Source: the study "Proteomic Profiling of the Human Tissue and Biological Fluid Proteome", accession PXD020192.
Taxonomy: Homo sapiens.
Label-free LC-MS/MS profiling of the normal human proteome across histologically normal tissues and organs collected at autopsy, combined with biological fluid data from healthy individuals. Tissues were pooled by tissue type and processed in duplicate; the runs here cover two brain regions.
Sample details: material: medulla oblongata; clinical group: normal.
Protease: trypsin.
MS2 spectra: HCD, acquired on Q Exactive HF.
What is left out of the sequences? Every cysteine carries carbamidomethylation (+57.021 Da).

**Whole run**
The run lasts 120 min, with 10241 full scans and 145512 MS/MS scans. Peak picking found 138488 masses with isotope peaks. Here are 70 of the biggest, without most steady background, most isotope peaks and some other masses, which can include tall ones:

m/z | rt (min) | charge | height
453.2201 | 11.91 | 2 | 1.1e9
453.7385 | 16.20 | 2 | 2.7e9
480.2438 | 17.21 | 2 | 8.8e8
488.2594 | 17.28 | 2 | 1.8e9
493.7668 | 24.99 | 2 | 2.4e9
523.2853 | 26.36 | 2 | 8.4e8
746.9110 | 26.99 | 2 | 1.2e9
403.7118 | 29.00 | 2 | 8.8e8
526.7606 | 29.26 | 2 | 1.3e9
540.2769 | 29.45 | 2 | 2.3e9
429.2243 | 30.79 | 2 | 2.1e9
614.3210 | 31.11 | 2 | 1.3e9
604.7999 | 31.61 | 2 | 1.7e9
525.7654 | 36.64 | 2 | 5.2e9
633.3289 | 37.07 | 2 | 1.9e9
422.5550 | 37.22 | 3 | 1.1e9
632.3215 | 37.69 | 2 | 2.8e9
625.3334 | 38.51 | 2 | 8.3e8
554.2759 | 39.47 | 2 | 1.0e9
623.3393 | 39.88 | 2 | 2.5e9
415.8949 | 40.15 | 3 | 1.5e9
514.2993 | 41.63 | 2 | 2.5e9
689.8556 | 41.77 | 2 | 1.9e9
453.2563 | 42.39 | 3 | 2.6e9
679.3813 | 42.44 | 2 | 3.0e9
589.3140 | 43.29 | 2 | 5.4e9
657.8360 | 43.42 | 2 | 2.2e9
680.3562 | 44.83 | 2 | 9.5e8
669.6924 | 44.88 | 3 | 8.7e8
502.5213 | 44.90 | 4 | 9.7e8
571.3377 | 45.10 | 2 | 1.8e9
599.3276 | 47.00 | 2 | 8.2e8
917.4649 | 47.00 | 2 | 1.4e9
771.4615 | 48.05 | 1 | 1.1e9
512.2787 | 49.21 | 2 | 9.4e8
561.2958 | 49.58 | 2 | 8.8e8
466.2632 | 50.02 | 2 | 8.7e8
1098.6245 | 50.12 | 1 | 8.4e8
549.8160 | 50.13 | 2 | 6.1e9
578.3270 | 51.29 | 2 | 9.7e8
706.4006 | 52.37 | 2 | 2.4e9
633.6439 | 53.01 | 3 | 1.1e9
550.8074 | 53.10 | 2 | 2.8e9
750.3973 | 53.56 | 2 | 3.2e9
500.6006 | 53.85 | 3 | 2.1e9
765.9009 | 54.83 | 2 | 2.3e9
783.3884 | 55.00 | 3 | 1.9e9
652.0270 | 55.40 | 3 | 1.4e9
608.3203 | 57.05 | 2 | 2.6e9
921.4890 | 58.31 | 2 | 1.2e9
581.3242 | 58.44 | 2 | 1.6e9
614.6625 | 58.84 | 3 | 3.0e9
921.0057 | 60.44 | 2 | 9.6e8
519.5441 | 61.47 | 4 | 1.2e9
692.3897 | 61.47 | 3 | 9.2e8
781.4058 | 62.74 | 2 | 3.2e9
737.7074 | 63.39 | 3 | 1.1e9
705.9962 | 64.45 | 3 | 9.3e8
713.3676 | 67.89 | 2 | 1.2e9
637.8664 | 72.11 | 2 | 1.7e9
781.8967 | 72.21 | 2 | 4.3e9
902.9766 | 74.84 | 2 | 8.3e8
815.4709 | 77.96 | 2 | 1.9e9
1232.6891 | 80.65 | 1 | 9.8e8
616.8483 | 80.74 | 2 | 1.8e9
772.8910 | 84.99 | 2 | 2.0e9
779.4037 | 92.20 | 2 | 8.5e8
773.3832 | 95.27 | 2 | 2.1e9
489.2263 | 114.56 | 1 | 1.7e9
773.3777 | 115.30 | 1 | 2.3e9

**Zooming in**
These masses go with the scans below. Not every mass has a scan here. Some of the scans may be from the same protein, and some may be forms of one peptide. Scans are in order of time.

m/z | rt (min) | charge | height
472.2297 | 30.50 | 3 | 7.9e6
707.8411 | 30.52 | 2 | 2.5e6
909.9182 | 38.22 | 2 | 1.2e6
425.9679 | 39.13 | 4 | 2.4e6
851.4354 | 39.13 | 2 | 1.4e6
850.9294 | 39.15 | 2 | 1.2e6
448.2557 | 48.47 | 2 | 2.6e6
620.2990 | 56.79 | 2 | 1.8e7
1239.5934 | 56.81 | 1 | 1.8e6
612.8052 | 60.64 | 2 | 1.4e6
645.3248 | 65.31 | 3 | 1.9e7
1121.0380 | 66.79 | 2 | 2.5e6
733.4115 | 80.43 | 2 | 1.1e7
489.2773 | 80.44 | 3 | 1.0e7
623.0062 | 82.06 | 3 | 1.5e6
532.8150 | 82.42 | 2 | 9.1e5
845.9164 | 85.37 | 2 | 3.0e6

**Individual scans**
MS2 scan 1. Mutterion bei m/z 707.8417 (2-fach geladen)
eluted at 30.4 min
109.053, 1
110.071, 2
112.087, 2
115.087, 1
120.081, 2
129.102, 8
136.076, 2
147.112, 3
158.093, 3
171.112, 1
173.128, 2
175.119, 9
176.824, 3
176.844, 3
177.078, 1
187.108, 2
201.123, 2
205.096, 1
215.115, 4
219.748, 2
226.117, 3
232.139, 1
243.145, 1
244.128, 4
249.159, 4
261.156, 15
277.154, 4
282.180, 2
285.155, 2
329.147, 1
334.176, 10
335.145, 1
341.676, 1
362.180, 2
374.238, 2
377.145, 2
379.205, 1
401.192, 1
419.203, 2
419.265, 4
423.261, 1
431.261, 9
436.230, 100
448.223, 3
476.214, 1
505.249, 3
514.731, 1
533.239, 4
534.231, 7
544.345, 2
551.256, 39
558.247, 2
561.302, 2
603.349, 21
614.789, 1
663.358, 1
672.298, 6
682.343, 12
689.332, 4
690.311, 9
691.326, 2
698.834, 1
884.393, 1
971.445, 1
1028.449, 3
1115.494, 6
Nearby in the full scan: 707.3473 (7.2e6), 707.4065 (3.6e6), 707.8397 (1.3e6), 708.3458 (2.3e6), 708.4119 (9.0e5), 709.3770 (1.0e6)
Best candidate: VSLSGSSDPHLCR, probability 0.90
Identified fragments: 175.12 is y1; 335.15 is y2; 682.34 is y5; 884.39 is y7; 971.45 is y8; 1028.45 is y9; 514.73 is y9++; 1115.49 is y10; 558.25 is y10++; 614.79 is y11++; 187.11 is b2; 158.09 is y1-NH3; 282.18 is b3-H2O; 698.83 is precursor-H2O++; 110.07 is Imm-H; 112.09 is Imm-R-NH3

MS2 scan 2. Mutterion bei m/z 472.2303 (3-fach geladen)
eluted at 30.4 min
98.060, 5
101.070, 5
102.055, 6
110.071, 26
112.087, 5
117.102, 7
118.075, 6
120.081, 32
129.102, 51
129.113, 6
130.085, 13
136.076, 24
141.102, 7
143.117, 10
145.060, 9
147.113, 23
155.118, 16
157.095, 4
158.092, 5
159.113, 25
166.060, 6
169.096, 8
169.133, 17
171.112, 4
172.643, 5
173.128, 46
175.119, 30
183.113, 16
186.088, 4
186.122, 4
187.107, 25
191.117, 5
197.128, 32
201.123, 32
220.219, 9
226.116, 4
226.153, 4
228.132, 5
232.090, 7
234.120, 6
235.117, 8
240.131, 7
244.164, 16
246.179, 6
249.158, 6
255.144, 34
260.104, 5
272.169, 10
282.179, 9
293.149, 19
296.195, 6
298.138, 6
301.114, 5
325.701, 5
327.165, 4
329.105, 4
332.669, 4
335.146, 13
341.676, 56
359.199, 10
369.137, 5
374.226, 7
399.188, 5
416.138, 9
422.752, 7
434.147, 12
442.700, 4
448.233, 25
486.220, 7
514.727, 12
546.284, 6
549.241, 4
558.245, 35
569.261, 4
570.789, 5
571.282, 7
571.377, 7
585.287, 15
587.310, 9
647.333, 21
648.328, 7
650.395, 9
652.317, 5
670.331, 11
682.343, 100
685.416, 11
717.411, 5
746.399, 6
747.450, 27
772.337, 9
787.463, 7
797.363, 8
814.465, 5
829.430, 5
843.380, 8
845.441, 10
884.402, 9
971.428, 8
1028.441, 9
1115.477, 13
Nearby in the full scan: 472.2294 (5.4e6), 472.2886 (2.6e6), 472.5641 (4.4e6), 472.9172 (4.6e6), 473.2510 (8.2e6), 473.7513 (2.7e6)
The same neutral mass as scan 1, at another charge and at about the same time. The peaks in common include that scan's y2, y5, y7, y8, y9, y9++, y10 and y10++.
Best candidate: VSLSGSSDPHLCR, probability 0.99
Identified fragments: 175.12 is y1; 335.15 is y2; 448.23 is y3; 585.29 is y4; 293.15 is y4++; 682.34 is y5; 341.68 is y5++; 797.36 is y6; 399.19 is y6++; 884.40 is y7; 442.70 is y7++; 971.43 is y8; 486.22 is y8++; 1028.44 is y9; 514.73 is y9++; 1115.48 is y10; 558.25 is y10++; 187.11 is b2; 158.09 is y1-NH3; 549.24 is y10-H2O++; 169.10 is b2-H2O; 282.18 is b3-H2O; 159.11 is a2; 232.09 is internal SGS; 110.07 is Imm-H; 112.09 is Imm-R-NH3; 129.11 is Imm-R

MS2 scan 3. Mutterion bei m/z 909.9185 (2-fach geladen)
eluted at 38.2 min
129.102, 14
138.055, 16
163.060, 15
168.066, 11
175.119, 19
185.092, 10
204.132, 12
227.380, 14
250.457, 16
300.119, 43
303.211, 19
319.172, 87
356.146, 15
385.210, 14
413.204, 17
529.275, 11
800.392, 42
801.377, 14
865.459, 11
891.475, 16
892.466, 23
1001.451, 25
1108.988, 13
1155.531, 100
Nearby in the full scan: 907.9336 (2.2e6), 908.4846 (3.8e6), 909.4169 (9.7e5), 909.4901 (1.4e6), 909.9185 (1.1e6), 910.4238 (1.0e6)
Best candidate: unidentified

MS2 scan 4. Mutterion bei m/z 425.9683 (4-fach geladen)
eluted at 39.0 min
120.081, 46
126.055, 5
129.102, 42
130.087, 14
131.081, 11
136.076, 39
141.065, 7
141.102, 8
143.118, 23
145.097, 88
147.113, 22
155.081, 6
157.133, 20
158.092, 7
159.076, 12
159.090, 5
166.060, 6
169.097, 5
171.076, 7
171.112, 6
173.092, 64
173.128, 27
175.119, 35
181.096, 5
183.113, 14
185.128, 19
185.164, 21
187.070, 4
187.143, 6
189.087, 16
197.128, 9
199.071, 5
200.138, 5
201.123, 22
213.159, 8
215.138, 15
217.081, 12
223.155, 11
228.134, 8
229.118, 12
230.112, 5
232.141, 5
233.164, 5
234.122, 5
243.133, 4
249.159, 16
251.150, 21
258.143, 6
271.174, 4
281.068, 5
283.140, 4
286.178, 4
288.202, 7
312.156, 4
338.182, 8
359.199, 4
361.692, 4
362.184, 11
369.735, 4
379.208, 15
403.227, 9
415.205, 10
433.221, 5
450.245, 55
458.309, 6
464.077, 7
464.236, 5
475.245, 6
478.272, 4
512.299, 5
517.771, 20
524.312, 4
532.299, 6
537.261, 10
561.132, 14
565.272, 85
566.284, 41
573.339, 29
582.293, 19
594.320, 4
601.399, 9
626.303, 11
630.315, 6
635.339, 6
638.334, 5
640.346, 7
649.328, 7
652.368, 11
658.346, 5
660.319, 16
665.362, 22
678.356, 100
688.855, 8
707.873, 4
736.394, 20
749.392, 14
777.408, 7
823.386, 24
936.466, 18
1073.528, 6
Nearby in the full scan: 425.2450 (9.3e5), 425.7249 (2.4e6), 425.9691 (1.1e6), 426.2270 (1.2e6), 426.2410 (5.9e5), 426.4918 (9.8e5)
Best candidate: ASEVQLHLYGQHYR, probability 0.90
Identified fragments: 175.12 is y1; 338.18 is y2; 475.25 is y3; 660.32 is y5; 823.39 is y6; 936.47 is y7; 1073.53 is y8; 537.26 is y8++; 159.08 is b2; 158.09 is y1-NH3; 649.33 is y10-NH3++; 141.07 is b2-H2O; 131.08 is a2; 136.08 is Imm-Y

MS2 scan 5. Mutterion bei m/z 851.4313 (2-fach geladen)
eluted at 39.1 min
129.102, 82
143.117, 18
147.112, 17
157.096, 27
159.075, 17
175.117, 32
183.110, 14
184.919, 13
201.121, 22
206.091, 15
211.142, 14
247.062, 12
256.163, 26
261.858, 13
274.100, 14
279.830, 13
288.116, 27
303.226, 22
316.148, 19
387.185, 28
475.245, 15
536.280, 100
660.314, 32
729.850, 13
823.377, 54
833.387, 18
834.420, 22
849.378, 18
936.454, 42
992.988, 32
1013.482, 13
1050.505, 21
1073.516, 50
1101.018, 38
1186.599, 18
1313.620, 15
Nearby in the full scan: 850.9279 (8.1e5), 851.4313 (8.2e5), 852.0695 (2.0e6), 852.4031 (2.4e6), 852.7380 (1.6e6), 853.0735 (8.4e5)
Best candidate: ASEVQLHLYGQHYR selected as M+1, probability 0.99
Identified fragments: 175.12 is y1; 660.31 is y5; 823.38 is y6; 936.45 is y7; 1073.52 is y8; 1186.60 is y9; 159.08 is b2; 288.12 is b3; 387.19 is b4; 316.15 is internal SEV

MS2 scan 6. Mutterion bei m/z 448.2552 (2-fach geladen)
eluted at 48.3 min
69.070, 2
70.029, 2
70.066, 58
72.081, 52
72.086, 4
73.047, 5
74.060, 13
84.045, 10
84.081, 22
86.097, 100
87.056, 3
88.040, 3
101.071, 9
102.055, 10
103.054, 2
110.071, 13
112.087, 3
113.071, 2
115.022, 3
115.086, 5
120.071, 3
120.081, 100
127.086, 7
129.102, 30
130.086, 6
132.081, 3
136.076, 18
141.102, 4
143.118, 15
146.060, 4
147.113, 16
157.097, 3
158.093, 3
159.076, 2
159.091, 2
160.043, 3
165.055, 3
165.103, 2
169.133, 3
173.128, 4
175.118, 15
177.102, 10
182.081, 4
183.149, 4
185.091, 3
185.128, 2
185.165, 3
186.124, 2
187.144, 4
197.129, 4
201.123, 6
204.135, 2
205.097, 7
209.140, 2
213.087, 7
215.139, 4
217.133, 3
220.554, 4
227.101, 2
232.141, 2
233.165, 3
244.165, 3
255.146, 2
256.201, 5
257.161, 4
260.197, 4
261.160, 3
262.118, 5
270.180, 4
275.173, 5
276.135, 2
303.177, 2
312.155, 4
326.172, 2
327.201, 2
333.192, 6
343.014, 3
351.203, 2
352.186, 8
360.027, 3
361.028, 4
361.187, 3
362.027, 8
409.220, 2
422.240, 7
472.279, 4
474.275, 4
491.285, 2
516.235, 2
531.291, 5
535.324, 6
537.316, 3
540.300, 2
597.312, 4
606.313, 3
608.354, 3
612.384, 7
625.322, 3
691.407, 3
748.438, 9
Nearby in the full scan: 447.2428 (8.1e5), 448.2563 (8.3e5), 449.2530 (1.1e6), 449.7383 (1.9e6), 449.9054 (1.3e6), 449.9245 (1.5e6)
Best candidate: FGGVIFQK, probability 0.90
Identified fragments: 147.11 is y1; 275.17 is y2; 422.24 is y3; 535.32 is y4; 748.44 is y7; 205.10 is b2; 262.12 is b3; 361.19 is b4; 474.28 is b5; 129.10 is y1-H2O; 130.09 is y1-NH3; 257.16 is y2-H2O; 177.10 is a2; 333.19 is a4; 157.10 is internal GV; 233.17 is internal IF-CO; 261.16 is internal IF; 270.18 is internal GVI; 276.14 is internal FQ; 327.20 is internal GGVI; 72.08 is Imm-V; 84.05 is Imm-Q-NH3; 84.08 is Imm-K-NH3; 86.10 is Imm-L/I; 101.07 is Imm-Q; 120.08 is Imm-F

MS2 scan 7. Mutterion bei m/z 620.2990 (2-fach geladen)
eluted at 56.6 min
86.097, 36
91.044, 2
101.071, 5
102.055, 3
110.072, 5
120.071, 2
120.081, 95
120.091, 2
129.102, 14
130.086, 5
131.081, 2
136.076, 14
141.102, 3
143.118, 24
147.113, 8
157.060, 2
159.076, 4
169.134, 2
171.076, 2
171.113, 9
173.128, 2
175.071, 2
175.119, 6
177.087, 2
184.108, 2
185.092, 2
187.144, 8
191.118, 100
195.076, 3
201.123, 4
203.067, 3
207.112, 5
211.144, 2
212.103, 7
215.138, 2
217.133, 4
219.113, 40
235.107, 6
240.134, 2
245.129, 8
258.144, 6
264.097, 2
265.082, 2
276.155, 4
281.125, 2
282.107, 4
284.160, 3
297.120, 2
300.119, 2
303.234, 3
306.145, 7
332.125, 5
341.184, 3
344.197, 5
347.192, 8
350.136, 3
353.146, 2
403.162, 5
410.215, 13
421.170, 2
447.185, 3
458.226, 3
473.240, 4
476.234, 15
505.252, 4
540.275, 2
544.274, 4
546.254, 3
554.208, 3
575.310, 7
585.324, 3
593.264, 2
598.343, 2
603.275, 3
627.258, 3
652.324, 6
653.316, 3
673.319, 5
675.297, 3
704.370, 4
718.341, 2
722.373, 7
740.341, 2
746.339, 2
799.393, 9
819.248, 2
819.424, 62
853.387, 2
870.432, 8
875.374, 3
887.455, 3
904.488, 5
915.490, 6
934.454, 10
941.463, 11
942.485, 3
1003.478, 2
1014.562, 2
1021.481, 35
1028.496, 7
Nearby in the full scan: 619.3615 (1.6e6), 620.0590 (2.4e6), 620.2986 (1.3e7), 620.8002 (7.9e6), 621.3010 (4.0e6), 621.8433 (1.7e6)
Best candidate: AFSDPFVEAEK, probability 0.99
Identified fragments: 147.11 is y1; 276.16 is y2; 347.19 is y3; 476.23 is y4; 722.37 is y6; 819.42 is y7; 410.22 is y7++; 934.45 is y8; 1021.48 is y9; 219.11 is b2; 306.15 is b3; 421.17 is b4; 129.10 is y1-H2O; 130.09 is y1-NH3; 258.14 is y2-H2O; 458.23 is y4-H2O; 1003.48 is y9-H2O; 403.16 is b4-H2O; 191.12 is a2; 175.07 is internal SD-CO; 203.07 is internal SD; 207.11 is internal FS-CO; 217.13 is internal PF-CO; 235.11 is internal FS; 245.13 is internal PF; 282.11 is internal SDP-H2O; 300.12 is internal SDP; 332.13 is internal FSD-H2O; 344.20 is internal PFV; 350.14 is internal FSD; 447.19 is internal FSDP; 473.24 is internal PFVE; 544.27 is internal PFVEA; 673.32 is internal PFVEAE; 102.06 is Imm-E; 120.08 is Imm-F

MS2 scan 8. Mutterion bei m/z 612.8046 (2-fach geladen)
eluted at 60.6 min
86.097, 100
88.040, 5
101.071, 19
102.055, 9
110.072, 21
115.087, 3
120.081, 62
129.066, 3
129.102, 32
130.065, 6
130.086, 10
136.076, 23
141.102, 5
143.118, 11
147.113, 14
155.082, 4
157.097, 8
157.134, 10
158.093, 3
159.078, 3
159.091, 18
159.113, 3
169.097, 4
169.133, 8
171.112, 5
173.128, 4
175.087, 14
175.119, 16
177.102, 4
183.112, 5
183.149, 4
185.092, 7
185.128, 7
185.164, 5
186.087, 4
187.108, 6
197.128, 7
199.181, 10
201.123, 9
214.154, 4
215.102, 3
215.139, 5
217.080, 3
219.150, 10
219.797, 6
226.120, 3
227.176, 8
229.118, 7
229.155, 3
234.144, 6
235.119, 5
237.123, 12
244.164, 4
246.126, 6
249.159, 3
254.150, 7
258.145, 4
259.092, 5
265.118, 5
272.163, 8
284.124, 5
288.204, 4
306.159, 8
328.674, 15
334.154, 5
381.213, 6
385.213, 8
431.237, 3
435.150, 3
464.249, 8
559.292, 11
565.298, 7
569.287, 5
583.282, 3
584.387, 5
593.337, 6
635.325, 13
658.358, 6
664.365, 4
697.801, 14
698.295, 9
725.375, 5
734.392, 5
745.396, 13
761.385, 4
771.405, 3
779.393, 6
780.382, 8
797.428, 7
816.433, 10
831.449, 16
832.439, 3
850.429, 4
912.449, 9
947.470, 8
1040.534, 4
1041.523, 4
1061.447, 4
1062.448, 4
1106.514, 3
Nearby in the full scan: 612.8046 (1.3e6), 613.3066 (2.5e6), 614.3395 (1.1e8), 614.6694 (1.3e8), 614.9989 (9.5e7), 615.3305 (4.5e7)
Best candidate: SPQDGFGFTLR, probability 0.99
Identified fragments: 175.12 is y1; 288.20 is y2; 593.34 is y5; 797.43 is y7; 912.45 is y8; 1040.53 is y9; 569.29 is y10++; 185.09 is b2; 158.09 is y1-NH3; 157.10 is a2; 86.10 is Imm-L/I; 88.04 is Imm-D; 101.07 is Imm-Q; 120.08 is Imm-F

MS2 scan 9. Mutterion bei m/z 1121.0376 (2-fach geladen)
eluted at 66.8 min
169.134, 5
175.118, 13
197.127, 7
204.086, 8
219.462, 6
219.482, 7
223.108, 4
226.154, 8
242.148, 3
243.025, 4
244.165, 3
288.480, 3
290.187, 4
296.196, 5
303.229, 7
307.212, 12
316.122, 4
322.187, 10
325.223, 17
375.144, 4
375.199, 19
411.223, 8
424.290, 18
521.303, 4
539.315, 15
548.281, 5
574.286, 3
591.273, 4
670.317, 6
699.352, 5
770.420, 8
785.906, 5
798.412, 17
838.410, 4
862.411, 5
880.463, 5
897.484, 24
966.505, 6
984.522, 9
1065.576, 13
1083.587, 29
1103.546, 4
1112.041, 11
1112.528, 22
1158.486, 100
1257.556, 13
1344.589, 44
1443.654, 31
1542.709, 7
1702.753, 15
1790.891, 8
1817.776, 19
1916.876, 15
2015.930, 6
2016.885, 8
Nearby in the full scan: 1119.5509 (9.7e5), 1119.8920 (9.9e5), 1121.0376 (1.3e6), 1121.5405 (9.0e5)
Best candidate: KPVVDCVVSVPCFYTDAER, probability 0.99
Identified fragments: 175.12 is y1; 375.20 is y3; 591.27 is y5; 1158.49 is y9; 1257.56 is y10; 1344.59 is y11; 1443.65 is y12; 1542.71 is y13; 1702.75 is y14; 1817.78 is y15; 2015.93 is y17; 226.15 is b2; 325.22 is b3; 424.29 is b4; 539.32 is b5; 699.35 is b6; 798.41 is b7; 897.48 is b8; 984.52 is b9; 1083.59 is b10; 307.21 is b3-H2O; 521.30 is b5-H2O; 880.46 is b8-NH3; 966.51 is b9-H2O; 1065.58 is b10-H2O; 770.42 is a7; 1112.04 is precursor-H2O++; 1112.53 is precursor-NH3++; 169.13 is internal PV-CO; 197.13 is internal PV; 296.20 is internal PVV; 411.22 is internal PVVD; 670.32 is internal PVVDCV

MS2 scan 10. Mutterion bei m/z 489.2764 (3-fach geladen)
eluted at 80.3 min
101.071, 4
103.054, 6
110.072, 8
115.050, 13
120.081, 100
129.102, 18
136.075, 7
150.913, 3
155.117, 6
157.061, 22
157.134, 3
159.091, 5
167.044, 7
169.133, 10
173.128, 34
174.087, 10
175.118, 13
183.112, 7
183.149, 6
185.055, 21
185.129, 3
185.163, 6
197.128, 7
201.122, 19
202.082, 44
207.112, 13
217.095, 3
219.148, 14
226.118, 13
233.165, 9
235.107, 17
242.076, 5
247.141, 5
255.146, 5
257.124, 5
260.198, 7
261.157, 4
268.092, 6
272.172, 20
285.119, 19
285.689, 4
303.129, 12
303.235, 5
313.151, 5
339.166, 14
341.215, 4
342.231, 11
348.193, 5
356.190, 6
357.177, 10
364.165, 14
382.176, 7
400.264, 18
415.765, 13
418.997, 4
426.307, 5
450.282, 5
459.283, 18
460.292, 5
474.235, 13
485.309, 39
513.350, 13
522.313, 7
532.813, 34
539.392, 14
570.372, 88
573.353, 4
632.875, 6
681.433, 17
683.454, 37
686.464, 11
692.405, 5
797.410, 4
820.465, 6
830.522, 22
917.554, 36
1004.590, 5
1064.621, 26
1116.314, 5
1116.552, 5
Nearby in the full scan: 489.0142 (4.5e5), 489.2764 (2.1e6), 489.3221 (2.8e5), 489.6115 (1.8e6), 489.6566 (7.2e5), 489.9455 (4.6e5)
Best candidate: SNTVFSFLGLKPR, probability 0.99
Identified fragments: 175.12 is y1; 272.17 is y2; 400.26 is y3; 513.35 is y4; 570.37 is y5; 285.69 is y5++; 683.45 is y6; 342.23 is y6++; 830.52 is y7; 415.77 is y7++; 917.55 is y8; 459.28 is y8++; 1064.62 is y9; 532.81 is y9++; 632.88 is y11++; 202.08 is b2; 303.13 is b3; 255.15 is y2-NH3; 185.06 is b2-NH3; 285.12 is b3-H2O; 174.09 is a2; 173.13 is internal TV-CO; 183.11 is internal TV-H2O; 201.12 is internal TV; 207.11 is internal FS-CO; 217.10 is internal FS-H2O; 219.15 is internal VF-CO; 233.17 is internal FL-CO; 235.11 is internal FS; 247.14 is internal VF; 261.16 is internal FL; 348.19 is internal TVF; 364.17 is internal FSF-H2O; 382.18 is internal FSF; 120.08 is Imm-F

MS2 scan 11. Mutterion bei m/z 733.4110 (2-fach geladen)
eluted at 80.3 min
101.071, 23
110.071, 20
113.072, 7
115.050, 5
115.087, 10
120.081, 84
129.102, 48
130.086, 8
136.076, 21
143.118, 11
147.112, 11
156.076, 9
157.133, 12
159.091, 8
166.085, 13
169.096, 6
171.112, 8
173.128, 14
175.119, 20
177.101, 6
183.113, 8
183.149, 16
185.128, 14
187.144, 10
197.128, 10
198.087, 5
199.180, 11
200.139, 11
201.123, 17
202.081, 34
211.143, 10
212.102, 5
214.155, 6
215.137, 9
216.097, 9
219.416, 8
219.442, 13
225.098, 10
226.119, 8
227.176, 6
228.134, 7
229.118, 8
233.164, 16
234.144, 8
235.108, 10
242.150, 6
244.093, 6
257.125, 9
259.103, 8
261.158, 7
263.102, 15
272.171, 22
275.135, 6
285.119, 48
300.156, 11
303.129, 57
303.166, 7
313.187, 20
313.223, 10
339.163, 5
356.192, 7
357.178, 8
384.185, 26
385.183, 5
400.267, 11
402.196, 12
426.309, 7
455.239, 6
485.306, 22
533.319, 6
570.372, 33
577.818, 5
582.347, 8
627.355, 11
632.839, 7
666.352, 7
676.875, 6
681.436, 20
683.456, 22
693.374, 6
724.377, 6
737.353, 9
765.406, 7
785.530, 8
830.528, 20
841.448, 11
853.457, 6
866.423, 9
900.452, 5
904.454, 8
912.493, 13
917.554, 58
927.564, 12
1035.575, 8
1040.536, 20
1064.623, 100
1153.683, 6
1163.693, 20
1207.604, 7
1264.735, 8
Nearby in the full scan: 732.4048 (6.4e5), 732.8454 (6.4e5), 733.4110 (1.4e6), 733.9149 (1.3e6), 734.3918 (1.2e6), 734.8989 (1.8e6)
The same neutral mass as scan 10, in a different charge state and at about the same time. Recurring here: that scan's y1, y2, y3, y5, y6, y7, y8 and y9.
Best candidate: SNTVFSFLGLKPR, probability 0.99
Identified fragments: 175.12 is y1; 272.17 is y2; 400.27 is y3; 570.37 is y5; 683.46 is y6; 830.53 is y7; 917.55 is y8; 1064.62 is y9; 1163.69 is y10; 582.35 is y10++; 1264.74 is y11; 202.08 is b2; 303.13 is b3; 402.20 is b4; 285.12 is b3-H2O; 384.19 is b4-H2O; 275.14 is a3; 143.12 is internal LG-CO; 171.11 is internal LG; 173.13 is internal TV-CO; 183.11 is internal TV-H2O; 198.09 is internal NT-H2O; 201.12 is internal TV; 216.10 is internal NT; 233.16 is internal FL-CO; 235.11 is internal FS; 261.16 is internal FL; 120.08 is Imm-F

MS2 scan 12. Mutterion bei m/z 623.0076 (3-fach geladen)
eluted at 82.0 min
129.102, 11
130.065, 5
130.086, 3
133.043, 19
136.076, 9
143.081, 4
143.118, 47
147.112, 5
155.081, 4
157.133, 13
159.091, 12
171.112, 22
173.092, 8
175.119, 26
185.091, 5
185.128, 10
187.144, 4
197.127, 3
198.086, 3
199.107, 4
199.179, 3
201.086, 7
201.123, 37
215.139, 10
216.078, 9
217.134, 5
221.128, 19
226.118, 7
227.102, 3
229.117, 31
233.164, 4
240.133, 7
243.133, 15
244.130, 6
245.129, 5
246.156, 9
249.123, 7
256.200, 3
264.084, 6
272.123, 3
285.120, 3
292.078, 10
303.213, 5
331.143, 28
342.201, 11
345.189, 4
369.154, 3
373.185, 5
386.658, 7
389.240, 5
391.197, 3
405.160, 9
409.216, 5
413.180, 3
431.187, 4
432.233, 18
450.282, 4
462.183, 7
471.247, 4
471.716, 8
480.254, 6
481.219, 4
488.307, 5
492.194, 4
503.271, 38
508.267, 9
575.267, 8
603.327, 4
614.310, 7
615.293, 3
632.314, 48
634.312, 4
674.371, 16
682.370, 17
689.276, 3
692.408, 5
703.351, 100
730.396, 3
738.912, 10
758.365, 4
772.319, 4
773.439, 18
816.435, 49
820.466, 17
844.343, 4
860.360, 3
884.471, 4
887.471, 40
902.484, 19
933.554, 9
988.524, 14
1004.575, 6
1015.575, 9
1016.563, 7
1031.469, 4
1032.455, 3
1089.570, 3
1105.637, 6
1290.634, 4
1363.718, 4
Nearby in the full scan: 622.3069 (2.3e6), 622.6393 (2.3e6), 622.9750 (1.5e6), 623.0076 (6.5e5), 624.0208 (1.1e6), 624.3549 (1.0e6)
Best candidate: AATFIGNSTAIQELFKR, probability 0.90
Identified fragments: 175.12 is y1; 303.21 is y2; 450.28 is y3; 692.41 is y5; 820.47 is y6; 933.55 is y7; 1105.64 is y9; 682.37 is y12++; 738.91 is y13++; 143.08 is b2; 244.13 is b3; 391.20 is b4; 217.13 is y3-NH3++; 730.40 is y13-NH3++; 226.12 is b3-H2O; 373.19 is b4-H2O

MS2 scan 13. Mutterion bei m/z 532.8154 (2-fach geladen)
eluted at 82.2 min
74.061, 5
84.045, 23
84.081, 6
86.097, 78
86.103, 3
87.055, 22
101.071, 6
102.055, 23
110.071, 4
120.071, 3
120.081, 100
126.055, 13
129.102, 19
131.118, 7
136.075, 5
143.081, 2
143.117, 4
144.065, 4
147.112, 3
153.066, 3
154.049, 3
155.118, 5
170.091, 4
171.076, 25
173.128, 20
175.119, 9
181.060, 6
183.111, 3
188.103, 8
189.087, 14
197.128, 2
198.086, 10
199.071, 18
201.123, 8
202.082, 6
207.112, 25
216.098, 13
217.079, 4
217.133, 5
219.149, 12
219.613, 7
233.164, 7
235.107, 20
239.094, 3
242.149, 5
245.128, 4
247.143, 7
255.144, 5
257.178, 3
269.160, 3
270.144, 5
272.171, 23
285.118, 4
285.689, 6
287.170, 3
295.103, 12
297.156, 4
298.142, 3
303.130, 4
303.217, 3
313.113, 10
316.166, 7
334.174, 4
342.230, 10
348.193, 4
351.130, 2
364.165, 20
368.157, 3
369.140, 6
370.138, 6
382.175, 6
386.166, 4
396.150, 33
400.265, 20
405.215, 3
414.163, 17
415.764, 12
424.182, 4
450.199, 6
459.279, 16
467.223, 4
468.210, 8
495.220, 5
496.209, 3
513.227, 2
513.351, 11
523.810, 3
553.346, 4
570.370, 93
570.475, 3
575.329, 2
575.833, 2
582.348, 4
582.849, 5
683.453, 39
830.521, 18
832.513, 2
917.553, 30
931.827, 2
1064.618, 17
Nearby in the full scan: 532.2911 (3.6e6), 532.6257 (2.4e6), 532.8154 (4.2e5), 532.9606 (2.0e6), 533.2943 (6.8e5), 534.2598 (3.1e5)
Compared with scan 10, this peptide measures about 401.19 Da lighter. Shared peaks include scan 10's y5, y5++, y6, y6++, y7, y7++, y8 and y8++.
Best candidate: FSFLGLKPR, probability 0.99
Identified fragments: 175.12 is y1; 272.17 is y2; 400.27 is y3; 513.35 is y4; 257.18 is y4++; 570.37 is y5; 285.69 is y5++; 683.45 is y6; 342.23 is y6++; 830.52 is y7; 415.76 is y7++; 917.55 is y8; 459.28 is y8++; 235.11 is b2; 382.18 is b3; 255.14 is y2-NH3; 553.35 is y5-NH3; 364.17 is b3-H2O; 207.11 is a2; 523.81 is precursor-H2O++; 1064.62 is precursor; 348.19 is internal SFL; 405.22 is internal SFLG; 84.08 is Imm-K-NH3; 86.10 is Imm-L/I; 120.08 is Imm-F

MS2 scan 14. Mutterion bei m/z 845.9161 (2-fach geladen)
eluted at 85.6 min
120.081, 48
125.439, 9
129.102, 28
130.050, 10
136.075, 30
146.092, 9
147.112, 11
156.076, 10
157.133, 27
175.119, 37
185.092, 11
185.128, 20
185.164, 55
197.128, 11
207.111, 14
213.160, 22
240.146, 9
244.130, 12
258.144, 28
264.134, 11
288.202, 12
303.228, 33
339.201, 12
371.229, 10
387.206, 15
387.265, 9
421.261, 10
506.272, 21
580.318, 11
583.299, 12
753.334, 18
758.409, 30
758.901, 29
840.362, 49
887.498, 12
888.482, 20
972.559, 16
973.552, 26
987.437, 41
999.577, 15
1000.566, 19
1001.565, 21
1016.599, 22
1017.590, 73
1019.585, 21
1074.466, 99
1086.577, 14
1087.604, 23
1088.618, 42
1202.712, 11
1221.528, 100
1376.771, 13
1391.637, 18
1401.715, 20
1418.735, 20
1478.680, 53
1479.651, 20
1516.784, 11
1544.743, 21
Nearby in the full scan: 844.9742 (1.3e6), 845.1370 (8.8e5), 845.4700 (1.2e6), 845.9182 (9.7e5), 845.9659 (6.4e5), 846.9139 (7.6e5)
Best candidate: LVSGLFSFSSCPFSR, probability 0.99
Identified fragments: 175.12 is y1; 506.27 is y4; 753.33 is y6; 840.36 is y7; 987.44 is y8; 1074.47 is y9; 1221.53 is y10; 1391.64 is y12; 1478.68 is y13; 213.16 is b2; 339.20 is b4-H2O; 185.16 is a2; 244.13 is internal VSG; 258.14 is internal SGL; 120.08 is Imm-F

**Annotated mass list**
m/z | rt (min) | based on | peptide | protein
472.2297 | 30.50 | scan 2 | VSLSGSSDPHLCR | ENTPD2
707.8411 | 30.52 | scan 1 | VSLSGSSDPHLCR | ENTPD2
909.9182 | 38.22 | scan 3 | unknown | -
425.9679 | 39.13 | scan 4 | ASEVQLHLYGQHYR | ENTPD2
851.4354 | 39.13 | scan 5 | ASEVQLHLYGQHYR selected as M+1 | ENTPD2
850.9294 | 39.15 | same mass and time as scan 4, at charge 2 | ASEVQLHLYGQHYR | ENTPD2
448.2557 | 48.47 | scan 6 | FGGVIFQK | ENTPD2
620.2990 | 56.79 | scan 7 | AFSDPFVEAEK | HSPA4
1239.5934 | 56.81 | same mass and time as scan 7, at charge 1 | AFSDPFVEAEK | HSPA4
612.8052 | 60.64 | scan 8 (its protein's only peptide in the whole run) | SPQDGFGFTLR | ARHGAP23 (rests on one peptide)
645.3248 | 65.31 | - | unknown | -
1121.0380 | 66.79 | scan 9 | KPVVDCVVSVPCFYTDAER | HSPA4
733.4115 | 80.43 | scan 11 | SNTVFSFLGLKPR | SH3BGRL2
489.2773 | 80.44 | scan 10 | SNTVFSFLGLKPR | SH3BGRL2
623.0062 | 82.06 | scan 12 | AATFIGNSTAIQELFKR | TUBB4A
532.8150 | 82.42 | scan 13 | FSFLGLKPR | SH3BGRL2
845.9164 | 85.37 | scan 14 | LVSGLFSFSSCPFSR | ENTPD2

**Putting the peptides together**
- Scans 1, 2, 4, 5, 6 and 14: 4 peptides of Ectonucleoside triphosphate diphosphohydrolase 2 (ENTPD2, Q9Y5L3). These scans cover residues 221-234, 299-311, 313-327 and 420-427 of its 495 residues.
- Scans 7 and 9: 2 peptides of Heat shock 70 kDa protein 4 (HSPA4, P34932). These scans cover residues 74-84 and 135-153 of its 840 residues.
- Scans 10, 11 and 13: 2 peptides of SH3 domain-binding glutamic acid-rich-like protein 2 (SH3BGRL2, Q9UJC5). These scans cover residues 88-100 of its 107 residues.